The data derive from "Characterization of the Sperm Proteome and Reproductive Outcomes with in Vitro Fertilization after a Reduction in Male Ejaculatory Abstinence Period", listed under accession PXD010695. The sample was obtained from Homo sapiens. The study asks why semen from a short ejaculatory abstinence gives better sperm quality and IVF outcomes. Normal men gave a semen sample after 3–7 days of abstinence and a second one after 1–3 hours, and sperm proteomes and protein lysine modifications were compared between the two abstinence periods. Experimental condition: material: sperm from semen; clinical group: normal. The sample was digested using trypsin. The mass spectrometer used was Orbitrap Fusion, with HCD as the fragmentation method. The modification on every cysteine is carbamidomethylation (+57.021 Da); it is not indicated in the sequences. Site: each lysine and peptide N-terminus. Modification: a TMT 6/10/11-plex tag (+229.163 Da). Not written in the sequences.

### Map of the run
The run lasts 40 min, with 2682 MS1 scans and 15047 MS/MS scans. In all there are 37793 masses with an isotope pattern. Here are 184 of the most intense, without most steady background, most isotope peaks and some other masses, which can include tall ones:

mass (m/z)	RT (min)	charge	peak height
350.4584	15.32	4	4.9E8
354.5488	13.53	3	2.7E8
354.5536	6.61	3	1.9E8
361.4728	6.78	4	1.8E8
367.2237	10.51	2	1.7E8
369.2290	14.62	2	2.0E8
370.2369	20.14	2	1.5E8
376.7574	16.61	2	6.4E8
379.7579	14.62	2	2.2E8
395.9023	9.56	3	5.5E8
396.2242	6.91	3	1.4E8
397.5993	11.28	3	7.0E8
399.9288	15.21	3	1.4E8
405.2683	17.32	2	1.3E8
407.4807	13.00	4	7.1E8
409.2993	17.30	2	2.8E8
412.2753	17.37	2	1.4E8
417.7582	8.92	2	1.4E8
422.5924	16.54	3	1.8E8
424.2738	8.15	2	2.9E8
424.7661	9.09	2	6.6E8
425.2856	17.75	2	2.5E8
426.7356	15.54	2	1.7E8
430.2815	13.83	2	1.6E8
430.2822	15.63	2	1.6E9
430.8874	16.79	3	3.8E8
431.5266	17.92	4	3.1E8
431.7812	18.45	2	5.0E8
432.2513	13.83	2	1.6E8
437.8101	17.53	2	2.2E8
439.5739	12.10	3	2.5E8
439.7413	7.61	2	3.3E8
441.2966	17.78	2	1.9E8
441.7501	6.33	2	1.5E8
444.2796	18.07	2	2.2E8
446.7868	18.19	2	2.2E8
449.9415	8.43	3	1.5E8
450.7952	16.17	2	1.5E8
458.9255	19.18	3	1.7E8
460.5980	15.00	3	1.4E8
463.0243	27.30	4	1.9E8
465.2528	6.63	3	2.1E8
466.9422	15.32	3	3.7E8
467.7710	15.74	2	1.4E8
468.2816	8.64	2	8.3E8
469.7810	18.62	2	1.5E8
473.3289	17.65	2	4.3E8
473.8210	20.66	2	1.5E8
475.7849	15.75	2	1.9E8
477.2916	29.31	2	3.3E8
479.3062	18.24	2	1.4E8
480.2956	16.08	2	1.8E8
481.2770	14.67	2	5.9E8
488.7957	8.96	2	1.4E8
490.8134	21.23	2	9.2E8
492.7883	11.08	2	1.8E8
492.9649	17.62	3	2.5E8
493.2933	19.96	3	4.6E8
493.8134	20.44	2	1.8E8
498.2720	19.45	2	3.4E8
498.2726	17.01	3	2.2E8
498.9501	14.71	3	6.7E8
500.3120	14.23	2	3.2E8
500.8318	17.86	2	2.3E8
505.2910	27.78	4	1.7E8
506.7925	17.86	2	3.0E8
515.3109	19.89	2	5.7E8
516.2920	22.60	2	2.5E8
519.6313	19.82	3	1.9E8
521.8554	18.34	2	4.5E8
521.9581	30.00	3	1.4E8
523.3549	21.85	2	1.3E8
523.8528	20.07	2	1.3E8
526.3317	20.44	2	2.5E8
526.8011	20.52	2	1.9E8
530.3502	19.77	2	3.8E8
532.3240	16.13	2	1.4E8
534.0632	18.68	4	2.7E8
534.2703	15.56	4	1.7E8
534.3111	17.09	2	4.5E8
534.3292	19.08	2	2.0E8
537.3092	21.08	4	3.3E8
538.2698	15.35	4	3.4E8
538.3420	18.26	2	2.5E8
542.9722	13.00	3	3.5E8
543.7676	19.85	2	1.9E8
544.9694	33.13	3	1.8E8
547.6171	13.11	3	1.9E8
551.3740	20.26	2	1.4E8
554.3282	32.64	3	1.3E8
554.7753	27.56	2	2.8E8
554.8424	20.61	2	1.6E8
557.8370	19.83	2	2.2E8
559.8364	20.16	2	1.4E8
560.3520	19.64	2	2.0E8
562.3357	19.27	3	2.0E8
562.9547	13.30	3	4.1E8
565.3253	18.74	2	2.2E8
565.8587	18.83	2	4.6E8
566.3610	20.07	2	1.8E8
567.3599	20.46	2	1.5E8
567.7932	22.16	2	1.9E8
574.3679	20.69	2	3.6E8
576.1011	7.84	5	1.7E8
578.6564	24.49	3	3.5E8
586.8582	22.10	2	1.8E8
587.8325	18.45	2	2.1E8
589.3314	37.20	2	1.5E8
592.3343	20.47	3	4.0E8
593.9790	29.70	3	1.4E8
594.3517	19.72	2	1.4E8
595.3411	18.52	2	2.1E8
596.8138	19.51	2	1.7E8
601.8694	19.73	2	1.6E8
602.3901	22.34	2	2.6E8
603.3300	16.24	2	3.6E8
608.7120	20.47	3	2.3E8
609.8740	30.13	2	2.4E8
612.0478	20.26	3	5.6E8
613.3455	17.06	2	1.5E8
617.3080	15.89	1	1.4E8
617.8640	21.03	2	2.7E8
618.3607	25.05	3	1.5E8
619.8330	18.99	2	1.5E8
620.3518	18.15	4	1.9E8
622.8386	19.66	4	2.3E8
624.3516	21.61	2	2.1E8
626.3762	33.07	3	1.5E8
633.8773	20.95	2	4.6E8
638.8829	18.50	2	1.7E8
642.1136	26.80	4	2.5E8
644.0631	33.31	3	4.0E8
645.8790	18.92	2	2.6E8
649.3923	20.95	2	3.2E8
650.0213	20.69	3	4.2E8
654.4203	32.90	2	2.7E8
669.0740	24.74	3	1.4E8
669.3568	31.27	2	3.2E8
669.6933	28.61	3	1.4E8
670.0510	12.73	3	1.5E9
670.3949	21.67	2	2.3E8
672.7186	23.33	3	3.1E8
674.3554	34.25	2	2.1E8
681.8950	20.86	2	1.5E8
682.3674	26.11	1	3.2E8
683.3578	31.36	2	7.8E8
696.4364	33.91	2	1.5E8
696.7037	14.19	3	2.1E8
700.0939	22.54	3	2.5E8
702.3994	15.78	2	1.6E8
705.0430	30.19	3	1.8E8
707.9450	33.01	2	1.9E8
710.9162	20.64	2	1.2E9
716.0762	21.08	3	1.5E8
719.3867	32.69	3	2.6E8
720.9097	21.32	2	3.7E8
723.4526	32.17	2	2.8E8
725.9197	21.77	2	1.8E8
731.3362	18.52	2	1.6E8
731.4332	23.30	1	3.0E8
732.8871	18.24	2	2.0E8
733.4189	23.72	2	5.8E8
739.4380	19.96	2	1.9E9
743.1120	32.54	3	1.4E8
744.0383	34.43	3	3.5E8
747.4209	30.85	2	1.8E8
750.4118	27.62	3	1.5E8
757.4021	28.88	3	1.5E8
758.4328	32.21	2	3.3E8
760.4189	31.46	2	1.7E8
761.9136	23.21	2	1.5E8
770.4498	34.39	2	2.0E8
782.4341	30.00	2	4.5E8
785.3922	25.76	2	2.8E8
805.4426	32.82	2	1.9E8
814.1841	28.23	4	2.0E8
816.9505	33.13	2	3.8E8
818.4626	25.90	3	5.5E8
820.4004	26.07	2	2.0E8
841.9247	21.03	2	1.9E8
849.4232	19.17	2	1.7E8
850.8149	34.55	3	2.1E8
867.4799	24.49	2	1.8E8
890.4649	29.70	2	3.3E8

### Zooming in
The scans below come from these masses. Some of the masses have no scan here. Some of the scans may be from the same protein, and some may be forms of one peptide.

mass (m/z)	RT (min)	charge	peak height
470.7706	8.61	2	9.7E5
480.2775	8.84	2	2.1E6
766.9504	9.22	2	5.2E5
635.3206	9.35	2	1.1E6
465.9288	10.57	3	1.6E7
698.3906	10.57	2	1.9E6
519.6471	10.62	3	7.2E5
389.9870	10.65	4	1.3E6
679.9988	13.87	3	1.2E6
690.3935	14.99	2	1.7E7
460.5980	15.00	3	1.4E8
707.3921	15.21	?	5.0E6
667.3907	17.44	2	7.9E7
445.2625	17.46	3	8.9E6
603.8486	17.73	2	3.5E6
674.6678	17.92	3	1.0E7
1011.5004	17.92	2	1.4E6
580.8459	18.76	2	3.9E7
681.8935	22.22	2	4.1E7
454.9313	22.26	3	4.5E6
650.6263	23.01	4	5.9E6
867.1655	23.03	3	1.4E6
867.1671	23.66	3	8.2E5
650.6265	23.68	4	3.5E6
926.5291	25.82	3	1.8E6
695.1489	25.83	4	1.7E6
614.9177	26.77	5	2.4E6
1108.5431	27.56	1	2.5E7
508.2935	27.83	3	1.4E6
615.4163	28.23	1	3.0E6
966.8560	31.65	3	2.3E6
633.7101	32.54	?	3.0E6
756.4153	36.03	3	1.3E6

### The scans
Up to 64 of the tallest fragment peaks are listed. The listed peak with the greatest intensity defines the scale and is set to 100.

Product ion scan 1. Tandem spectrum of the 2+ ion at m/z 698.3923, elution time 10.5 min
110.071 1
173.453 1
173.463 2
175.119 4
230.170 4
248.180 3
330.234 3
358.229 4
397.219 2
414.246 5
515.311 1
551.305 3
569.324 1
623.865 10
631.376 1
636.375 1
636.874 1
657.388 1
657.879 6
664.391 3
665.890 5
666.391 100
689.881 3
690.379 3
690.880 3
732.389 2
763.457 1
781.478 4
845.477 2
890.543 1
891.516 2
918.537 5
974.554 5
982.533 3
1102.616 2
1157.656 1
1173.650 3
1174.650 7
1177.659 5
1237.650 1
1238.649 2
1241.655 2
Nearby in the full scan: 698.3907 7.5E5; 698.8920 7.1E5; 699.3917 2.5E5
Fragment matches: y1 +R 175.119 | y4 +PAA 414.246 | y5 +H 551.305 | y6 +L 664.391 | y7 +V 763.457 | y8 +Q 891.516 | b1 +Q 358.229 | b4 +M[Oxidation]QV 732.389 | b5 +L 845.477 | b6 +H 982.533 | y4-NH3 397.219 | y9-CH4SO 974.554 | b3-CH4SO 569.324 | b5-CH4SO 781.478 | b6-CH4SO 918.537 | b9-CH4SO 1157.656 | a1 330.234 | p-CH4SO^2+ 666.391 | p-NH3^2+ 689.881 | immonium H 110.071 | intact tag 230.170 | p-NH3^2+ iso1 690.379 | p-NH3^2+ iso2 690.880
Sequence: QM[Oxidation]QVLHPAAR [very strong]
From: T-complex protein 1 subunit delta (CCT4, P50991)

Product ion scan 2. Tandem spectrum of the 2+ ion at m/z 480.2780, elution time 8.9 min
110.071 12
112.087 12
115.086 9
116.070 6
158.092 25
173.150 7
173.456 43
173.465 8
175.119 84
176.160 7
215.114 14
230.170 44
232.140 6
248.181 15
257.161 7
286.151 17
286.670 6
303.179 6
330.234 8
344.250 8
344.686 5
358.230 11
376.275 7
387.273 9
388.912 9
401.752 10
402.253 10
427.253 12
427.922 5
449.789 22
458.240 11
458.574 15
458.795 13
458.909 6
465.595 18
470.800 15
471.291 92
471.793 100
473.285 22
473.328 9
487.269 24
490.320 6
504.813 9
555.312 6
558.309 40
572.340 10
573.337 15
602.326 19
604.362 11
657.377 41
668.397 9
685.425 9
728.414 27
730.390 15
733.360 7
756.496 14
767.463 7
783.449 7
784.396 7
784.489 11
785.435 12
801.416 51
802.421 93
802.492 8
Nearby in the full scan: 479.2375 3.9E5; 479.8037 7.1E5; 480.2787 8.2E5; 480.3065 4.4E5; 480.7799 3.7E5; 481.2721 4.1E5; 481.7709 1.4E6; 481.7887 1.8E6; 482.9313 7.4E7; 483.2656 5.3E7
Fragment matches: y1 +R 175.119 | y2 +G 232.140 | y3 +A 303.179 | y5 +AV 473.285 | y6 +E 602.326 | b1 +Q 358.230 | b2 +E 487.269 | b3 +A 558.309 | b4 +V 657.377 | b5 +A 728.414 | b6 +G 785.435 | y1-NH3 158.092 | y2-NH3 215.114 | y3-NH3 286.151 | a1 330.234 | immonium R-NH3 112.087 | intact tag 230.170
Sequence: QEAVAGR [very strong]
From: TNF receptor-associated factor 2 (TRAF2, Q12933)

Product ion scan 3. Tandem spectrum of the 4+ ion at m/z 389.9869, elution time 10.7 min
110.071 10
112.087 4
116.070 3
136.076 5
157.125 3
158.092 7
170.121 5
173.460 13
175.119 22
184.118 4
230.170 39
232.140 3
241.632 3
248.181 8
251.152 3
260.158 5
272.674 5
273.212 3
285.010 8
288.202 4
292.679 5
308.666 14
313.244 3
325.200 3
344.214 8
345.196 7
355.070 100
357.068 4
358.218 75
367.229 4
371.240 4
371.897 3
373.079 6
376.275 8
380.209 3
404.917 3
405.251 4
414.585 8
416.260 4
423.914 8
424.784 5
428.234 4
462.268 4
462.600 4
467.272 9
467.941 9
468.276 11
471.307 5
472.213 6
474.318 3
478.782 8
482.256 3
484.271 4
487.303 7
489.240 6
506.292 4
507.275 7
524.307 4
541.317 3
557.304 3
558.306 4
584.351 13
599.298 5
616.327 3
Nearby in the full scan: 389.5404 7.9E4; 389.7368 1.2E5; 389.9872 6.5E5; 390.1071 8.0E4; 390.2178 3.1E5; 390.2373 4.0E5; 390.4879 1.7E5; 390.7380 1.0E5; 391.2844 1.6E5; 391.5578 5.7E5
Fragment matches: y1 +R 175.119 | y2 +I 288.202 | y3 +Q 416.260 | y4 +A 487.303 | y5 +P 584.351 | y5^2+ 292.679 | y6^2+ +K 471.307 | y8^3+ +RD 404.917 | b1 +D 345.196 | b2^2+ +R 251.152 | b3 +D 616.327 | b3^2+ 308.666 | b4^3+ +K 325.200 | b7^3+ +PAQ 423.914 | y1-NH3 158.092 | b2-NH3 484.271 | b3-NH3 599.298 | b4-NH3^2+ 478.782 | immonium R-NH3 112.087 | intact tag 230.170 | y8^3+ iso1 405.251
Sequence: DRDKPAQIR [very strong]
From: T-complex protein 1 subunit delta (CCT4, P50991)

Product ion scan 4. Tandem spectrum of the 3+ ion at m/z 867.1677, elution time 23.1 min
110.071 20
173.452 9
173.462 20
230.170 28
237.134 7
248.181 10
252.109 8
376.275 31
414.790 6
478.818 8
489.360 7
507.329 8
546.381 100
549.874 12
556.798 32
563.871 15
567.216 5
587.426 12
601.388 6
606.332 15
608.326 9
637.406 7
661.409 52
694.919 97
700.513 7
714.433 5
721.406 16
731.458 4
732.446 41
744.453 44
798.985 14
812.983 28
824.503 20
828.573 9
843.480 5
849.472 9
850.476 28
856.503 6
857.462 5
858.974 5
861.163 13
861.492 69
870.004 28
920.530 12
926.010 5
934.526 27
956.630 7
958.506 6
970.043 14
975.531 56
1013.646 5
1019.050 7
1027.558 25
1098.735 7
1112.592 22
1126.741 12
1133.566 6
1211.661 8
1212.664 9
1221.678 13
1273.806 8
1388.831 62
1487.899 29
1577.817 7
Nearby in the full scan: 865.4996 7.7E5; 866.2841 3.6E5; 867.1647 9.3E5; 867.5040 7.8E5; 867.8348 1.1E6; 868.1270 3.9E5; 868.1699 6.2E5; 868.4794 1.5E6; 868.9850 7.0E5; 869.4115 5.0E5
Fragment matches: y1 +K 376.275 | y2 +I 489.360 | y3 +G 546.381 | y4 +N[Deamidated] 661.409 | y5 +A 732.446 | y6 +E 861.492 | y7 +N 975.531 | y8 +H 1112.592 | y8^2+ 556.798 | y9 +V 1211.661 | y9^2+ 606.332 | b1 +K 587.426 | b2 +I 700.513 | b3 +Q 828.573 | b3^2+ 414.790 | b4 +Q 956.630 | b4^2+ 478.818 | b5 +G 1013.646 | b5^2+ 507.329 | b6 +L 1126.741 | b6^2+ 563.871 | b7 +F 1273.806 | b7^2+ 637.406 | b8 +D 1388.831 | b8^2+ 694.919 | b9 +V 1487.899 | b9^2+ 744.453 | b10^2+ +H 812.983 | b11^2+ +N 870.004 | b12^2+ +E 934.526 | b13^2+ +A 970.043 | b14^2+ +N[Deamidated] 1027.558 | y6-H2O 843.480 | y7-NH3 958.506 | b12-NH3^2+ 926.010 | b14-NH3^2+ 1019.050 | a6 1098.735 | p-H2O^3+ 861.163 | int VH 237.134 | int HN 252.109 | immonium H 110.071 | intact tag 230.170 | y9 iso1 1212.664
Sequence: KIQQGLFDVHNEAN[Deamidated]GIK [very strong]
From: Ras-related protein Rab-2B (RAB2B, Q8WUD1)

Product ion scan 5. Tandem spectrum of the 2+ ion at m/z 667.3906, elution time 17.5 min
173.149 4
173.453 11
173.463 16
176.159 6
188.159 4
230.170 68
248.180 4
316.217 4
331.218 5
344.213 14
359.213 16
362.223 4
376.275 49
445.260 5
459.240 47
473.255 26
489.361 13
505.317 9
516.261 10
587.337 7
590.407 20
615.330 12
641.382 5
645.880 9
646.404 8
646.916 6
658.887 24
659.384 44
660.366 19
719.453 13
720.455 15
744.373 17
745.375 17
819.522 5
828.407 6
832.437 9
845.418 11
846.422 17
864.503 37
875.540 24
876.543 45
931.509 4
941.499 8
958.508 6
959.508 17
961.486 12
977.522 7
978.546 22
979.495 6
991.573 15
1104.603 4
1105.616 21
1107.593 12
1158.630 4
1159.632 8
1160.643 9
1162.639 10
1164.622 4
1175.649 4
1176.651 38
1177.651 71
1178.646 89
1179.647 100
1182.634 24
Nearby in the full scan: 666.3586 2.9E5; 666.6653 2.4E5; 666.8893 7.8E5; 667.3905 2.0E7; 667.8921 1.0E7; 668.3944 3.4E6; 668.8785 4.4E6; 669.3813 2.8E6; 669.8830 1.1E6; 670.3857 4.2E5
Fragment matches: y1 +K 376.275 | y2 +I 489.361 | y3 +T 590.407 | y4 +E 719.453 | y6 +GV 875.540 | b1 +N 344.213 | b2 +D 459.240 | b3 +G 516.261 | b4 +V 615.330 | b5 +E 744.373 | b6 +T 845.418 | b7 +I 958.508 | a1 316.217 | a4 587.337 | intact tag 230.170
Sequence: NDGVETIK [very strong]
From: Mitochondria-eating protein (SPATA18, Q8TC71)

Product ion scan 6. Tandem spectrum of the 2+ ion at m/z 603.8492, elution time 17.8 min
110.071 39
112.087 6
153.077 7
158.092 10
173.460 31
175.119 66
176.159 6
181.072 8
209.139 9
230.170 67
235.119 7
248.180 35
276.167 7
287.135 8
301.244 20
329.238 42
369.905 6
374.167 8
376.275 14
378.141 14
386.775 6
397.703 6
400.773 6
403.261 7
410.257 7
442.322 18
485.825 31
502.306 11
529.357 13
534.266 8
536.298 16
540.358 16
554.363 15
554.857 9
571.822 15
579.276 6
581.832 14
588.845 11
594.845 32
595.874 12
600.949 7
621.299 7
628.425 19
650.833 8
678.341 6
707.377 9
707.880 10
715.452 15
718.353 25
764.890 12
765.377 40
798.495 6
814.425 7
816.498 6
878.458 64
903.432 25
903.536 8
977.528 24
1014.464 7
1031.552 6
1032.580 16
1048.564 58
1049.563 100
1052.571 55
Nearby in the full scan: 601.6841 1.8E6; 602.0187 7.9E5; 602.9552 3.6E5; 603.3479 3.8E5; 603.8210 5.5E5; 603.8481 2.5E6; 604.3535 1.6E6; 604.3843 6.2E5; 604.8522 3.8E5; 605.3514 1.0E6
Fragment matches: y1 +R 175.119 | y5 579.276 | y6 +V 678.341 | y7 +S 765.377 | y8 +I 878.458 | b1 +V 329.238 | b2 +I 442.322 | b3 +S 529.357 | b4 +V 628.425 | b5 +S 715.452 | b6 +T 816.498 | b7 +S 903.536 | b8 +E 1032.580 | y1-NH3 158.092 | y2-NH3 287.135 | y3-NH3 374.167 | b6-H2O 798.495 | a1 301.244 | p-H2O^2+ 594.845 | immonium R-NH3 112.087 | intact tag 230.170
Sequence: VISVSTSER [very strong]
From: Enhancer of mRNA-decapping protein 4 (EDC4, Q6P2E9)

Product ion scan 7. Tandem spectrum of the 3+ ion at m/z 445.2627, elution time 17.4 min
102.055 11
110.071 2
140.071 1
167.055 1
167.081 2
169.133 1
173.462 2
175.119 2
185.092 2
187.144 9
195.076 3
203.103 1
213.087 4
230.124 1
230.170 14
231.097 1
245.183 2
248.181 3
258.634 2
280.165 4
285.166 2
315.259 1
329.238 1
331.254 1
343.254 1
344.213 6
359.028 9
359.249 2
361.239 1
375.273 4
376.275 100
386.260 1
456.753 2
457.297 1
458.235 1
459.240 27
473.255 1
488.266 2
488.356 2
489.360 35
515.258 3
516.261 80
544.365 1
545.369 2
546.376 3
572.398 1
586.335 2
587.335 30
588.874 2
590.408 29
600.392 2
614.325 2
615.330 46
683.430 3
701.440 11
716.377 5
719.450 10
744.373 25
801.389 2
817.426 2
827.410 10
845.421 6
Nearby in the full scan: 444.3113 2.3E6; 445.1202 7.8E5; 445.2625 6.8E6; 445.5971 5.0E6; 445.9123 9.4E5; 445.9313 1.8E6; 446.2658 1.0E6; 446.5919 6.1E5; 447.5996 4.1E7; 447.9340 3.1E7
The same neutral mass as scan 5, at another charge and at about the same time. Shared peaks include scan 5's b3, b4, b5, b6, y1, y2, y3 and y4.
Fragment matches: y1 +K 376.275 | y2 +I 489.360 | y2^2+ 245.183 | y3 +T 590.408 | y4 +E 719.450 | b1 +N 344.213 | b2 +D 459.240 | b3 +G 516.261 | b4 +V 615.330 | b5 +E 744.373 | b6 +T 845.421 | y1-NH3 359.249 | y3-H2O 572.398 | y4-H2O 701.440 | b6-H2O 827.410 | a3 488.266 | a4 587.335 | a5 716.377 | a6 817.426 | int ET-CO 203.103 | int ET-H2O 213.087 | int ET 231.097 | immonium E 102.055 | intact tag 230.170
Sequence: NDGVETIK [very strong]
From: Mitochondria-eating protein (SPATA18, Q8TC71)

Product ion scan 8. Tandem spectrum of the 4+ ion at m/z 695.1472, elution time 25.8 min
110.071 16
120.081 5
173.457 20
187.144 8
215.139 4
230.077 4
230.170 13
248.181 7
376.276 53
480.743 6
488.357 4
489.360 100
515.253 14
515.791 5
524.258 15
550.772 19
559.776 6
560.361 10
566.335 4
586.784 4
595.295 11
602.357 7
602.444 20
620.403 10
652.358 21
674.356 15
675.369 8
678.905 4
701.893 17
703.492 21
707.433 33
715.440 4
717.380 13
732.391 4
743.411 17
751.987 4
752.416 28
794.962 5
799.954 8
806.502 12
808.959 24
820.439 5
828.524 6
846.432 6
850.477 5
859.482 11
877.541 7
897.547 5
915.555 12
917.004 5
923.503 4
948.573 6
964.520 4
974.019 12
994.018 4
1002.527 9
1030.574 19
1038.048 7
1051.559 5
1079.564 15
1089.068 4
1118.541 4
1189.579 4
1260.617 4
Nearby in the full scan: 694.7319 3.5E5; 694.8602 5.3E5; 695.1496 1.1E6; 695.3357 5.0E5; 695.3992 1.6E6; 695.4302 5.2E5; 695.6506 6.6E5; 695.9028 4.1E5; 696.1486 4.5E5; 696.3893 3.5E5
Fragment matches: y1 +K 376.276 | y2 +L 489.360 | y3 +I 602.444 | y4 +T 703.492 | b3 +MIQ 602.357 | b4 +D 717.380 | b6^2+ +GK 566.335 | b8^2+ +GD 652.358 | b9^2+ +V 701.893 | b10^2+ +T 752.416 | b11^2+ +I 808.959 | b12^2+ +T 859.482 | b14^2+ +ND 974.019 | b15^2+ +G 1002.527 | b16^2+ +A 1038.048 | b10-H2O^2+ 743.411 | b11-H2O^2+ 799.954 | b12-H2O^2+ 850.477 | b15-NH3^2+ 994.018 | b17-H2O^2+ 1079.564 | int TI-CO 187.144 | int TI 215.139 | int ND 230.077 | intact tag 230.170
Sequence: MIQDGKGDVTITNDGATILK [very strong]
From: T-complex protein 1 subunit delta (CCT4, P50991)

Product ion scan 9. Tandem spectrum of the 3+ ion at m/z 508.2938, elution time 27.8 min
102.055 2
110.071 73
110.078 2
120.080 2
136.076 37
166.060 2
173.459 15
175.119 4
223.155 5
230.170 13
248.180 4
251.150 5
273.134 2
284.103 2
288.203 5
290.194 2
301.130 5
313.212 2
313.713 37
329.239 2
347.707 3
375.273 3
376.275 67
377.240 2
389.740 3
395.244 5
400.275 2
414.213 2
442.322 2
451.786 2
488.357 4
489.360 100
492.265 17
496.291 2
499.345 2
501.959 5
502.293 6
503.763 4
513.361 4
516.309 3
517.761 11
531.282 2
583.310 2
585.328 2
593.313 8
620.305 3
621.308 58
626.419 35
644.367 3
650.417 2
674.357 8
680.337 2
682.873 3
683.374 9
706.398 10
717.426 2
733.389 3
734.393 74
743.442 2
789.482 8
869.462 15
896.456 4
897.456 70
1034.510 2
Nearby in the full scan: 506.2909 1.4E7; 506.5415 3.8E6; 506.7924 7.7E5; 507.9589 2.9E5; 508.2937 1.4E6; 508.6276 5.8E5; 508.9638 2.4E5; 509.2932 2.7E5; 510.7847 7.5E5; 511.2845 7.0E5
Fragment matches: y1 +K 376.275 | y2 +L 489.360 | y3 +H 626.419 | y3^2+ 313.713 | y4 +Y 789.482 | y4^2+ 395.244 | y5^2+ +L 451.786 | y6^2+ +E 516.309 | b1 +F 377.240 | b2 +D 492.265 | b3 +E 621.308 | b4 +L 734.393 | b5 +Y 897.456 | b6 +H 1034.510 | b6^2+ 517.761 | a3 593.313 | a4 706.398 | a5 869.462 | p-H2O^3+ 502.293 | int HL-CO 223.155 | int HL 251.150 | int YH-CO 273.134 | int YH 301.130 | int LYH 414.213 | immonium E 102.055 | immonium H 110.071 | immonium F 120.080 | immonium Y 136.076 | intact tag 230.170
Sequence: FDELYHLK [very strong]
From: Disks large-associated protein 4 (DLGAP4, Q9Y2H0)

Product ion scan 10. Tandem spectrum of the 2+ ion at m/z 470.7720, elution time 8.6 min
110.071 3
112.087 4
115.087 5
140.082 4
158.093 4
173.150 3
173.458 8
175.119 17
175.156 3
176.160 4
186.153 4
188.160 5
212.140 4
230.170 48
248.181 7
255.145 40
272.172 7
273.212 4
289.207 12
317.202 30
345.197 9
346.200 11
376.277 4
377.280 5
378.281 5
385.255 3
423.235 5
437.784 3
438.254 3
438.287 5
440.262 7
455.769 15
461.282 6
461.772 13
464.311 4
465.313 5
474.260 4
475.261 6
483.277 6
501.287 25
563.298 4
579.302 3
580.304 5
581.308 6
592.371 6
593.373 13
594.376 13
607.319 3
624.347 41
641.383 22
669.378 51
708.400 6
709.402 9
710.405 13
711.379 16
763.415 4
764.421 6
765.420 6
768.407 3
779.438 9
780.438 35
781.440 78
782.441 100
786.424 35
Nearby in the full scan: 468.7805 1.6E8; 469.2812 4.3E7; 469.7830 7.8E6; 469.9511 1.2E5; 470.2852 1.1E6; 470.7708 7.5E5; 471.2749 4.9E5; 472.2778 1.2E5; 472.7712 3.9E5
Fragment matches: y1 +R 175.119 | y2 +P 272.172 | y4 +PA 440.262 | y6 +PS 624.347 | b1 +S 317.202 | b3 +PS 501.287 | b5 +PA 669.378 | y1-NH3 158.093 | y2-NH3 255.145 | y4-NH3 423.235 | y6-NH3 607.319 | b3-H2O 483.277 | a1 289.207 | a5 641.383 | p-H2O^2+ 461.772 | immonium R-NH3 112.087 | intact tag 230.170
Sequence: SPSPAPR [weak]
From: Mitochondria-eating protein (SPATA18, Q8TC71) (or a close relative), if the peptide is right

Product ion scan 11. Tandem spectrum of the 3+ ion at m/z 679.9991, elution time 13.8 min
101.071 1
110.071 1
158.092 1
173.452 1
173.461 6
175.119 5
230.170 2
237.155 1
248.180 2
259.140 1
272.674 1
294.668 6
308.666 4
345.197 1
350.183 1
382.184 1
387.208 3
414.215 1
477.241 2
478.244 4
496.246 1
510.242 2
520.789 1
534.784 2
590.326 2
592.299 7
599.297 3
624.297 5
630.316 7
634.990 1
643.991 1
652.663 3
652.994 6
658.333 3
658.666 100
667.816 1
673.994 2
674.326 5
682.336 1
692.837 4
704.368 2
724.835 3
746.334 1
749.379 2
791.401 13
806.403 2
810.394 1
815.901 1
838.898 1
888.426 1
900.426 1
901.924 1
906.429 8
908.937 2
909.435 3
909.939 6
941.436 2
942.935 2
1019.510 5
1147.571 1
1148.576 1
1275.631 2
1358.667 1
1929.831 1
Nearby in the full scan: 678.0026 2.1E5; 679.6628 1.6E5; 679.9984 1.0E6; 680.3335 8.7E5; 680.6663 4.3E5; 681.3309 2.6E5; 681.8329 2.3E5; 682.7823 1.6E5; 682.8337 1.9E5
Fragment matches: y1 +R 175.119 | y4 +NST 477.241 | y5 +L 590.326 | y6 +N 704.368 | y7 +S 791.401 | y8 +D 906.429 | y9 +L 1019.510 | y10 +Q 1147.571 | y11 +Q 1275.631 | b1 +D 345.197 | b3^2+ +RD 308.666 | b4^2+ +M[Oxidation] 382.184 | b6^2+ +QQ 510.242 | b8^2+ +LD 624.297 | b9^2+ +S 667.816 | b10^2+ +N 724.835 | y1-NH3 158.092 | y2-NH3 259.140 | y12-CH4SO 1358.667 | b3-NH3 599.297 | b4-NH3 746.334 | p-CH4SO^3+ 658.666 | p-H2O^3+ 673.994 | p-NH3^3+ 674.326 | immonium Q 101.071 | intact tag 230.170 | y10 iso1 1148.576
Sequence: DRDM[Oxidation]QQLDSNLNSTR [very strong]
From: Mitochondria-eating protein (SPATA18, Q8TC71)

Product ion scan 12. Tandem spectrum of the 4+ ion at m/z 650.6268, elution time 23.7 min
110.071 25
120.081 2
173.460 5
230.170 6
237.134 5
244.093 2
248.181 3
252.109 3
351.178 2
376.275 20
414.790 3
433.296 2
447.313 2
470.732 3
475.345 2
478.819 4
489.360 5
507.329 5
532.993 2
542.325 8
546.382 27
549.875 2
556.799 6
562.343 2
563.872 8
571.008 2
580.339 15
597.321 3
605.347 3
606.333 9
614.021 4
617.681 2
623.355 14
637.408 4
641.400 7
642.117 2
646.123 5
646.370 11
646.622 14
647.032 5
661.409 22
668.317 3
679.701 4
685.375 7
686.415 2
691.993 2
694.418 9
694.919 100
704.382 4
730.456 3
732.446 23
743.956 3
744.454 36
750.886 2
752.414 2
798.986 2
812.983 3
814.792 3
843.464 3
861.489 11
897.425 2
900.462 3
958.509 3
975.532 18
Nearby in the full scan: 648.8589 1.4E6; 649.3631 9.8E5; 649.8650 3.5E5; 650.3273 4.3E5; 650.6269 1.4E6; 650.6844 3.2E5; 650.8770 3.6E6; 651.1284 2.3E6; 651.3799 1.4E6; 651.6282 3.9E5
Same neutral mass as scan 4, in a different charge state. The peaks in common include scan 4's y2, y3, y4, y5, y6, y7, y8^2+ and y9^2+.
Fragment matches: y1 +K 376.275 | y2 +I 489.360 | y3 +G 546.382 | y4 +N[Deamidated] 661.409 | y5 +A 732.446 | y6 +E 861.489 | y7 +N 975.532 | y8^2+ +H 556.799 | y9^2+ +V 606.333 | b3^2+ +KIQ 414.790 | b4^2+ +Q 478.819 | b5^2+ +G 507.329 | b6^2+ +L 563.872 | b7^2+ +F 637.408 | b8^2+ +D 694.919 | b9^2+ +V 744.454 | b10^2+ +H 812.983 | b10^3+ 542.325 | b11^3+ +N 580.339 | b12^3+ +E 623.355 | b13^3+ +A 647.032 | b14^3+ +N[Deamidated] 685.375 | b15^3+ +G 704.382 | y7-NH3 958.509 | p-H2O^4+ 646.123 | p-NH3^4+ 646.370 | int VH 237.134 | int NE 244.093 | int HN 252.109 | int VHN 351.178 | immonium H 110.071 | immonium F 120.081 | intact tag 230.170 | p-NH3^4+ iso1 646.622
Sequence: KIQQGLFDVHNEAN[Deamidated]GIK [very strong]
From: Ras-related protein Rab-2B (RAB2B, Q8WUD1)

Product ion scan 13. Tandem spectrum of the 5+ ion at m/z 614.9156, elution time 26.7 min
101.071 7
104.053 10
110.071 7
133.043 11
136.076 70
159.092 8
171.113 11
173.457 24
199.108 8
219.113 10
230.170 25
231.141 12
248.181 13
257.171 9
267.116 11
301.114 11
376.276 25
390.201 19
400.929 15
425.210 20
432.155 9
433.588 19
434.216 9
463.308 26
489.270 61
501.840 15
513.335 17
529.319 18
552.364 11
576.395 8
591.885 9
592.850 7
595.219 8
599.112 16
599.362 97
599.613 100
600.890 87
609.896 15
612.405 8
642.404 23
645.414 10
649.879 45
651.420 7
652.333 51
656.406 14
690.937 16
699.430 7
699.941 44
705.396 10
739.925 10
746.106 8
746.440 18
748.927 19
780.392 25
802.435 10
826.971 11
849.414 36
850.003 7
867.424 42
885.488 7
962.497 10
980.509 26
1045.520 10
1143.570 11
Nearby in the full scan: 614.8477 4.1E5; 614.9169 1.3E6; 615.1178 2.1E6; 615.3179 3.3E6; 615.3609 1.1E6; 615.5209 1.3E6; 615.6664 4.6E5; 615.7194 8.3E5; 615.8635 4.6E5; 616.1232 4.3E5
Fragment matches: none made
Sequence: unassigned

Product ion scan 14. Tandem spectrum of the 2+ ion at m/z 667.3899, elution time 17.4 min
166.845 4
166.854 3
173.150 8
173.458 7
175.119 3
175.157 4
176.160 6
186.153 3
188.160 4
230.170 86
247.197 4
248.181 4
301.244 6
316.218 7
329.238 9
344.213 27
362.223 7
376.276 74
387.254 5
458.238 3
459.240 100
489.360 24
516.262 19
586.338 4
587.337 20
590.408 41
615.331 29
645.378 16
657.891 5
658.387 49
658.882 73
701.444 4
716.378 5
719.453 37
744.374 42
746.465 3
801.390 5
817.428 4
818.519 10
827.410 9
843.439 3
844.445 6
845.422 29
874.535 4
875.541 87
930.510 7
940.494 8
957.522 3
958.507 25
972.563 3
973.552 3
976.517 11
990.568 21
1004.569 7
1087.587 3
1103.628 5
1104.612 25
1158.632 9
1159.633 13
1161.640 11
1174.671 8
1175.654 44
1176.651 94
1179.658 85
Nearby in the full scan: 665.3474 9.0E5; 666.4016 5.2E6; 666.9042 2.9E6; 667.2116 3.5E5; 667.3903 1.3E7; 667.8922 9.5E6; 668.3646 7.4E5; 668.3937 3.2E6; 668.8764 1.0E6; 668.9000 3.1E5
The same neutral mass as scan 7, in a different charge state and at about the same time. Recurring here: scan 7's b3, b4, b5, b6, y1, y2, y3 and y4.
Fragment matches: y1 +K 376.276 | y2 +I 489.360 | y3 +T 590.408 | y4 +E 719.453 | y5 +V 818.519 | y6 +G 875.541 | y7 +D 990.568 | b1 +N 344.213 | b2 +D 459.240 | b3 +G 516.262 | b4 +V 615.331 | b5 +E 744.374 | b6 +T 845.422 | b7 +I 958.507 | y4-H2O 701.444 | y7-H2O 972.563 | b6-H2O 827.410 | b7-H2O 940.494 | a1 316.218 | a4 587.337 | a5 716.378 | a6 817.428 | a7 930.510 | p-H2O^2+ 658.387 | p-NH3^2+ 658.882 | intact tag 230.170
Sequence: NDGVETIK [very strong]
From: Mitochondria-eating protein (SPATA18, Q8TC71)

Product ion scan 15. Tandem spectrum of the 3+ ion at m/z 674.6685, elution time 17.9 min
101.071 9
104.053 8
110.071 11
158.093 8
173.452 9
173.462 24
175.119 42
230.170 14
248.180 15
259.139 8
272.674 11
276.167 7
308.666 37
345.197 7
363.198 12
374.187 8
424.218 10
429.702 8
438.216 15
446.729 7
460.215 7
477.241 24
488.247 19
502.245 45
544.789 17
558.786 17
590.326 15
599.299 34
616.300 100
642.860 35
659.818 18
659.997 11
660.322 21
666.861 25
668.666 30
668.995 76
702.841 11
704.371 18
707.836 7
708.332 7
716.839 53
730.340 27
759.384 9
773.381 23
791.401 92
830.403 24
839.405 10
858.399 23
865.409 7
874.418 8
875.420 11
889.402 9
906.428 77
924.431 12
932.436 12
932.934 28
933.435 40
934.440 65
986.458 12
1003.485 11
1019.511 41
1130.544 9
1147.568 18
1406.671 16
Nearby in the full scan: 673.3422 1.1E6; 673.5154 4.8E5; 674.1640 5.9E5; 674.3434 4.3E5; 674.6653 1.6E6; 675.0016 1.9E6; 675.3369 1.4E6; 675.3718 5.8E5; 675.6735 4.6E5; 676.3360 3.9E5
Relative to scan 11, this peptide measures about 15.99 Da lighter. Recurring here: that scan's y1, y4, y5, y6, y7, y8, y9 and y10. Moved by the same mass, divided by the ion's charge: scan 11's b4^2+ to 374.187, b6^2+ to 502.245, b8^2+ to 616.300, b9^2+ to 659.818, b10^2+ to 716.839.
Fragment matches: y1 +R 175.119 | y2 +T 276.167 | y3 +S 363.198 | y4 +N 477.241 | y5 +L 590.326 | y6 +N 704.371 | y7 +S 791.401 | y8 +D 906.428 | y9 +L 1019.511 | y10 +Q 1147.568 | y12 +MQ 1406.671 | y14^2+ +RD 839.405 | b1 +D 345.197 | b3^2+ +RD 308.666 | b4^2+ +M 374.187 | b5 +Q 875.420 | b5^2+ 438.216 | b6 +Q 1003.485 | b6^2+ 502.245 | b7^2+ +L 558.786 | b8^2+ +D 616.300 | b9^2+ +S 659.818 | b10^2+ +N 716.839 | b11^2+ +L 773.381 | b12^2+ +N 830.403 | y1-NH3 158.093 | y2-NH3 259.139 | y4-NH3 460.215 | y8-NH3 889.402 | y10-NH3 1130.544 | b3-NH3 599.299 | b4-NH3 730.340 | b5-NH3 858.399 | b5-NH3^2+ 429.702 | b6-NH3 986.458 | b10-H2O^2+ 707.836 | b13-NH3^2+ 865.409 | p-H2O^3+ 668.666 | p-NH3^3+ 668.995 | immonium Q 101.071 | immonium M 104.053 | intact tag 230.170 | b9^2+ iso1 660.322 | b10-H2O^2+ iso1 708.332
Sequence: DRDMQQLDSNLNSTR [very strong]
From: Mitochondria-eating protein (SPATA18, Q8TC71)

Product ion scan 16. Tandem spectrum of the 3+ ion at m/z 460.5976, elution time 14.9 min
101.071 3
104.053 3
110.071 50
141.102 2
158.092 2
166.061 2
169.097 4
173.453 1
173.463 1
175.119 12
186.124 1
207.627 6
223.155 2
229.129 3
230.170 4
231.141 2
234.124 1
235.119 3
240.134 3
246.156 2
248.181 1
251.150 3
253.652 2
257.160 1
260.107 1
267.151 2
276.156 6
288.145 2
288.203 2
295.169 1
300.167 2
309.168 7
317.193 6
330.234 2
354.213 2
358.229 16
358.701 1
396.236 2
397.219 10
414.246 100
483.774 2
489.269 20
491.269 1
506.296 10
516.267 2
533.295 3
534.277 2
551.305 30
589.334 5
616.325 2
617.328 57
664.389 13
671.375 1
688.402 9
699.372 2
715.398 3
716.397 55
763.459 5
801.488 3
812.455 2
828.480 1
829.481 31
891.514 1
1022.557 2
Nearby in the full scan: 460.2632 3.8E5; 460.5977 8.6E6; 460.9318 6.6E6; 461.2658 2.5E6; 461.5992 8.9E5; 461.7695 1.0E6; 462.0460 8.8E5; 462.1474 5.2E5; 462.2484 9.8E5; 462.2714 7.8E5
Against scan 1, this peptide measures about 16.00 Da lighter. The peaks in common include scan 1's b1, y1, y4, y5, y6, y7 and y8. Moved by the same mass: scan 1's b4 to 716.397, b5 to 829.481.
Fragment matches: y1 +R 175.119 | y2 +A 246.156 | y3 +A 317.193 | y4 +P 414.246 | y4^2+ 207.627 | y5 +H 551.305 | y5^2+ 276.156 | y6 +L 664.389 | y7 +V 763.459 | y8 +Q 891.514 | y9 +M 1022.557 | b1 +Q 358.229 | b2 +M 489.269 | b3 +Q 617.328 | b4 +V 716.397 | b5 +L 829.481 | b6^2+ +H 483.774 | y1-NH3 158.092 | y2-NH3 229.129 | y3-NH3 300.167 | y4-H2O 396.236 | y4-NH3 397.219 | y5-NH3 534.277 | b4-NH3 699.372 | b5-NH3 812.455 | a1 330.234 | a3 589.334 | a4 688.402 | a5 801.488 | int PA-CO 141.102 | int PA 169.097 | int LH-CO 223.155 | int HP 235.119 | int PAA 240.134 | int LH 251.150 | int MQ 260.107 | immonium Q 101.071 | immonium M 104.053 | immonium H 110.071 | intact tag 230.170
Sequence: QMQVLHPAAR [very strong]
From: T-complex protein 1 subunit delta (CCT4, P50991)

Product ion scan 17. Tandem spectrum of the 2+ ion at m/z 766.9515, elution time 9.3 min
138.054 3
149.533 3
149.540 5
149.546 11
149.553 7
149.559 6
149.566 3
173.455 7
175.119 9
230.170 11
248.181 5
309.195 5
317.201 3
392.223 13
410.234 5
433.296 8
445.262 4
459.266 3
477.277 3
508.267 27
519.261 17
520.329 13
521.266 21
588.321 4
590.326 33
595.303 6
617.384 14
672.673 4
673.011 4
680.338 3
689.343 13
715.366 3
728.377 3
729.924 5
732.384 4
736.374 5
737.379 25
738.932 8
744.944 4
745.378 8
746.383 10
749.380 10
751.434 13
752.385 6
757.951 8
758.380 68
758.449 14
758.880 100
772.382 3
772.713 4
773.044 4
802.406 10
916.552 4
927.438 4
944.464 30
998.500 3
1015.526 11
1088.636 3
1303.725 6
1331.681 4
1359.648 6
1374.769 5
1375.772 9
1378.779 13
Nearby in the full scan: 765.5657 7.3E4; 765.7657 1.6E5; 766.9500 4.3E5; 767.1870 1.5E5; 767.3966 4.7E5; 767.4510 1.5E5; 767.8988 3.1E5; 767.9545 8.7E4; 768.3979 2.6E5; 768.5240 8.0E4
Fragment matches: y2 +GK 433.296 | y8 916.552 | y10 +TA 1088.636 | b1 +S 317.201 | b3 +GA 445.262 | p-H2O^2+ 757.951 | intact tag 230.170 | p-H2O^2+ iso1 758.449
Sequence: SGATAGAAGGR[Methyl]GK [very weak]
From: T-complex protein 1 subunit delta (CCT4, P50991), if the peptide is right

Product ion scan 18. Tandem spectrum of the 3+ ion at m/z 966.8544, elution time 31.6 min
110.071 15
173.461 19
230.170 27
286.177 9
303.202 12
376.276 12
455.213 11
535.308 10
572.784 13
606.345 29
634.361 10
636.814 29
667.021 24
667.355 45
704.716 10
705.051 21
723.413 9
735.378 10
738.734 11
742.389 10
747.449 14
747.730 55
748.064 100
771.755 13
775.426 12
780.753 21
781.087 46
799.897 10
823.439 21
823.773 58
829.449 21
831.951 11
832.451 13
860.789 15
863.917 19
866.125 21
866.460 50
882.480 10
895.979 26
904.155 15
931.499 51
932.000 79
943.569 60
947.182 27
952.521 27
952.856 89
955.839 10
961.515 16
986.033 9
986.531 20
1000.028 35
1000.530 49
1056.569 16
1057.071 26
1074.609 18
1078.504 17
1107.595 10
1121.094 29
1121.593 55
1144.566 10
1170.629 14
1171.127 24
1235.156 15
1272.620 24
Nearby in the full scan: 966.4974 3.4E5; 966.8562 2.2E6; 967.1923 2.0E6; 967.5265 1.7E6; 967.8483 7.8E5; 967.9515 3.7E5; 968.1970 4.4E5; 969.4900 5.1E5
Fragment matches: none made
Sequence: no peptide assigned

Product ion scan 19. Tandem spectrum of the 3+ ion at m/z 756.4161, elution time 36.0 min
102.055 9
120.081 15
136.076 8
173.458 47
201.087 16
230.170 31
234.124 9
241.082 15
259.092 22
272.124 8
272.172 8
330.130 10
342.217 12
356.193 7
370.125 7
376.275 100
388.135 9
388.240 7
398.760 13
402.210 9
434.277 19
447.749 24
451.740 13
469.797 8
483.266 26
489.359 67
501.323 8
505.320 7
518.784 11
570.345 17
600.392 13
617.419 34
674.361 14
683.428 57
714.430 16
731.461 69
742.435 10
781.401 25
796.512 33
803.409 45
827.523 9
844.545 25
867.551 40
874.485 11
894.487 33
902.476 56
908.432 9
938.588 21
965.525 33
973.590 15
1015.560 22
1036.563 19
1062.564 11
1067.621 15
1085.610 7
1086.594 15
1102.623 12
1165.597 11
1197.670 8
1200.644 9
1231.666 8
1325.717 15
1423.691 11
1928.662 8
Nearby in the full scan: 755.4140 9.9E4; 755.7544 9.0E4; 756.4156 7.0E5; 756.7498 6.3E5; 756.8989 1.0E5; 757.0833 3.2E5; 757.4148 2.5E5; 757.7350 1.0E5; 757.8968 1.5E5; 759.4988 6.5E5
Fragment matches: y1 +K 376.275 | y2 +L 489.359 | y3 +Q 617.419 | y4 +N 731.461 | y5 +I 844.545 | y6 +E 973.590 | y7 +E 1102.623 | y8 +E 1231.666 | b2 +SA 388.240 | b3 +I 501.323 | b5 +S[Phospho]L 781.401 | b6 +L 894.487 | b7 +A 965.525 | b8 +A 1036.563 | b9 +E 1165.597 | b11 +EE 1423.691 | y3-NH3 600.392 | y4-NH3 714.430 | y5-NH3 827.523 | y7-NH3 1085.610 | b4-H3PO4 570.345 | b5-H3PO4 683.428 | b6-H3PO4 796.512 | b7-H3PO4 867.551 | b8-H3PO4 938.588 | b9-H3PO4 1067.621 | b11-H3PO4 1325.717 | int AE 201.087 | int EE-H2O 241.082 | int EE 259.092 | int AAE 272.124 | int AEE 330.130 | int INQ 356.193 | int EEE-H2O 370.125 | int EEE 388.135 | immonium E 102.055 | intact tag 230.170
Sequence: SAIS[Phospho]LLAAEEEINQLK [very strong]
From: Mitochondria-eating protein (SPATA18, Q8TC71)

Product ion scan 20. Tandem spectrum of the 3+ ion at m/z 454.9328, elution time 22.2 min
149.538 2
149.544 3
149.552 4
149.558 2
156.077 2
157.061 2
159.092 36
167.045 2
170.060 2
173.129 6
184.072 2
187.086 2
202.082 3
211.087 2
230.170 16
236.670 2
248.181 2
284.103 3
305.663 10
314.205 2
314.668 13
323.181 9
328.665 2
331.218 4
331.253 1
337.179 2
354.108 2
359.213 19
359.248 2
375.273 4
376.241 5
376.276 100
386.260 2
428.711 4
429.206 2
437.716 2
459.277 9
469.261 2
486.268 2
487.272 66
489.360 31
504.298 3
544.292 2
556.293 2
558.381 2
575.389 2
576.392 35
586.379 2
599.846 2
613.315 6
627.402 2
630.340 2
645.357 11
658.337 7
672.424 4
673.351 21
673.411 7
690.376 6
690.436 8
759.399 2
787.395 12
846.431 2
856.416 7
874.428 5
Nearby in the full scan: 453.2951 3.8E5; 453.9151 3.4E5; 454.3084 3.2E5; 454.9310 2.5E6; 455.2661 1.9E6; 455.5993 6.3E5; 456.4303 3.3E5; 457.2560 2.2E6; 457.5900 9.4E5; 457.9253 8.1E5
Fragment matches: y1 +K 376.276 | y2 +L 489.360 | y3 +S 576.392 | y4 +N 690.436 | b1 +E 359.213 | b2 +Q 487.272 | b3 +W 673.351 | b4 +N 787.395 | b5 +S 874.428 | y1-NH3 359.248 | y2-NH3^2+ 236.670 | y3-H2O 558.381 | y4-H2O 672.424 | y4-NH3 673.411 | b2-H2O 469.261 | b5-H2O 856.416 | a1 331.218 | a2 459.277 | a3 645.357 | a4 759.399 | a5 846.431 | int NS-H2O 184.072 | int NS 202.082 | immonium W 159.092 | intact tag 230.170
Sequence: EQWNSLK [very strong]
From: Mitochondria-eating protein (SPATA18, Q8TC71)

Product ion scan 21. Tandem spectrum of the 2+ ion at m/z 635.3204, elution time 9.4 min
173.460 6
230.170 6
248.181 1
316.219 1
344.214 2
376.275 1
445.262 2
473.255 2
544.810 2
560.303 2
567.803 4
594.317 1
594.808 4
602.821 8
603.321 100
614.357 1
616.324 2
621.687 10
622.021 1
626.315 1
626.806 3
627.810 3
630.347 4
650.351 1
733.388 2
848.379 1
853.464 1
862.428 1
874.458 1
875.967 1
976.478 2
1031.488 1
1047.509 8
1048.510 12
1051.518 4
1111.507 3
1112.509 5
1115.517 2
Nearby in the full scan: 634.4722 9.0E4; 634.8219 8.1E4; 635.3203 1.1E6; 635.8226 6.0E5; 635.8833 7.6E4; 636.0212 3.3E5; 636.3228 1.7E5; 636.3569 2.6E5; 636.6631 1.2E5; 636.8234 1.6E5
Fragment matches: none made
Sequence: not identified

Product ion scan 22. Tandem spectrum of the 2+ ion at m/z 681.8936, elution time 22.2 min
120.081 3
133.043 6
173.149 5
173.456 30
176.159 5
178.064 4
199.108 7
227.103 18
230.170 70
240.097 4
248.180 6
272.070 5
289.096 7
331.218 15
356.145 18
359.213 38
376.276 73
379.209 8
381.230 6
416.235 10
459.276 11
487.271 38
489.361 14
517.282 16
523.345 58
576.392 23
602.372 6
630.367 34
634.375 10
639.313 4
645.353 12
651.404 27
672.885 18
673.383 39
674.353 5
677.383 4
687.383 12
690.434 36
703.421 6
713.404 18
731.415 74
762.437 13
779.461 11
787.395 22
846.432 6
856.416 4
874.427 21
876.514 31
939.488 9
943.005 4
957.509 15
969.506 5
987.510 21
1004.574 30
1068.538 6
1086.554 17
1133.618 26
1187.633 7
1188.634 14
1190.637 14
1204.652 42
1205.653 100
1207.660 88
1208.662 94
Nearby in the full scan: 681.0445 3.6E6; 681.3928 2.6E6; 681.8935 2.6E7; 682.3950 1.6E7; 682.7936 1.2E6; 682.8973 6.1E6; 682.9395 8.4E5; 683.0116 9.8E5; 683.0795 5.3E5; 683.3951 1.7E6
The same neutral mass as scan 20, at another charge and at about the same time. Shared peaks include that scan's b1, b2, b4, b5, y1, y2, y3 and y4.
Fragment matches: y1 +K 376.276 | y2 +L 489.361 | y3 +S 576.392 | y4 +N 690.434 | y5 +W 876.514 | y6 +Q 1004.574 | b1 +E 359.213 | b2 +Q 487.271 | b4 +WN 787.395 | b5 +S 874.427 | b6 +L 987.510 | b5-H2O 856.416 | b6-H2O 969.506 | a1 331.218 | a2 459.276 | a3 645.353 | a5 846.432 | p-H2O^2+ 672.885 | p-NH3^2+ 673.383 | intact tag 230.170
Sequence: EQWNSLK [very strong]
From: Mitochondria-eating protein (SPATA18, Q8TC71)

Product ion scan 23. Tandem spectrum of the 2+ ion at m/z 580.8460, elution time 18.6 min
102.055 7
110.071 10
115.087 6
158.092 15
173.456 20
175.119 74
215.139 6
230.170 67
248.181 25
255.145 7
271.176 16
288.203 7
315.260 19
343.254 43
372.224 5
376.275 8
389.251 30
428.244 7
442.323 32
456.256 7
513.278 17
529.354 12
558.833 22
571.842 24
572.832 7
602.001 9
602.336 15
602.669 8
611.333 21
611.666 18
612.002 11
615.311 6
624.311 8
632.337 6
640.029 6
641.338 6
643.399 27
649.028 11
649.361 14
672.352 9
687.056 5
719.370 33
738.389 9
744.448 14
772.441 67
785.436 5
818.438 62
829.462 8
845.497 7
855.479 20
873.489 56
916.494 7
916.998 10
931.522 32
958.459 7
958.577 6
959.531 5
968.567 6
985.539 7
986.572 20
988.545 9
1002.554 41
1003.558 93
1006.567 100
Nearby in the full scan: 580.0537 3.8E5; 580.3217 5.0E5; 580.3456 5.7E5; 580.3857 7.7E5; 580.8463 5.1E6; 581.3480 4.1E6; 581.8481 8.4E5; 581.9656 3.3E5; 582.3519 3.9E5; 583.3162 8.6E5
Fragment matches: y1 +R 175.119 | y2 +L 288.203 | y3 +T 389.251 | y5 +NE 632.337 | y6 +S 719.370 | y7 +V 818.438 | b1 +L 343.254 | b2 +V 442.323 | b3 +S 529.354 | b4 +N 643.399 | b5 +E 772.441 | b6 +T 873.489 | b7 +L 986.572 | y1-NH3 158.092 | y2-NH3 271.176 | y3-NH3 372.224 | y5-NH3 615.311 | b6-H2O 855.479 | b7-H2O 968.567 | a1 315.260 | a5 744.448 | a6 845.497 | a7 958.577 | p-H2O^2+ 571.842 | int TL 215.139 | immonium E 102.055 | intact tag 230.170
Sequence: LVSNETLR [very strong]
From: Mitochondria-eating protein (SPATA18, Q8TC71)

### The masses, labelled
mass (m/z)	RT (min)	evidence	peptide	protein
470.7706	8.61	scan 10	SPSPAPR (only a guess)	SPATA18 (or a close relative), if the peptide is right
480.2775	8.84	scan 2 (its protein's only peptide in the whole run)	QEAVAGR	TRAF2 (rests on one peptide)
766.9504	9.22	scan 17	SGATAGAAGGR[Methyl]GK (only a guess)	CCT4, if the peptide is right
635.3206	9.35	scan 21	not assigned	-
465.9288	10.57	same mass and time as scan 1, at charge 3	QM[Oxidation]QVLHPAAR	CCT4
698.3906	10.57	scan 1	QM[Oxidation]QVLHPAAR	CCT4
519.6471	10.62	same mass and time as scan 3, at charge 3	DRDKPAQIR	CCT4
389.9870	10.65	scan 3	DRDKPAQIR	CCT4
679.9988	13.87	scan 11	DRDM[Oxidation]QQLDSNLNSTR	SPATA18
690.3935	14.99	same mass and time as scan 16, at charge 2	QMQVLHPAAR	CCT4
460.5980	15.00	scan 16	QMQVLHPAAR	CCT4
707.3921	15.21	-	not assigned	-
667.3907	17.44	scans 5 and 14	NDGVETIK	SPATA18
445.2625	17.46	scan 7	NDGVETIK	SPATA18
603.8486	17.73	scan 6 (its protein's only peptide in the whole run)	VISVSTSER	EDC4 (rests on one peptide)
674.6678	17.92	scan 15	DRDMQQLDSNLNSTR	SPATA18
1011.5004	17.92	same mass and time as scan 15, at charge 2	DRDMQQLDSNLNSTR	SPATA18
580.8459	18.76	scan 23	LVSNETLR	SPATA18
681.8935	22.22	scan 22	EQWNSLK	SPATA18
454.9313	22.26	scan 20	EQWNSLK	SPATA18
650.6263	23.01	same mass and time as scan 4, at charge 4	KIQQGLFDVHNEAN[Deamidated]GIK	RAB2B
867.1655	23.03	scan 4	KIQQGLFDVHNEAN[Deamidated]GIK	RAB2B
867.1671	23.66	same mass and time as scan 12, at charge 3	KIQQGLFDVHNEAN[Deamidated]GIK	RAB2B
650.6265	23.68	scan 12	KIQQGLFDVHNEAN[Deamidated]GIK	RAB2B
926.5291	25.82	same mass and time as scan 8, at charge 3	MIQDGKGDVTITNDGATILK	CCT4
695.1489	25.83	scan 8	MIQDGKGDVTITNDGATILK	CCT4
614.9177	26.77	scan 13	not assigned	-
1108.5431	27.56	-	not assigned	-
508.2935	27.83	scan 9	FDELYHLK	DLGAP4
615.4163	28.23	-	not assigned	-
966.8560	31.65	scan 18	not assigned	-
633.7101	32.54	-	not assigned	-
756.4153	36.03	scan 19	SAIS[Phospho]LLAAEEEINQLK	SPATA18

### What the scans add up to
- Scans 1, 3, 8 and 16: 3 peptides of T-complex protein 1 subunit delta (CCT4, P50991). These scans cover residues 26-34 and 60-89 of its 539 residues. Scan 17 may belong here too.
- Scans 5, 7, 11, 14, 15, 19, 20, 22 and 23: 5 peptides of Mitochondria-eating protein (SPATA18, Q8TC71). These scans cover residues 8-15, 68-75, 118-132, 156-171 and 209-215 of its 538 residues. Scan 10 may belong here too.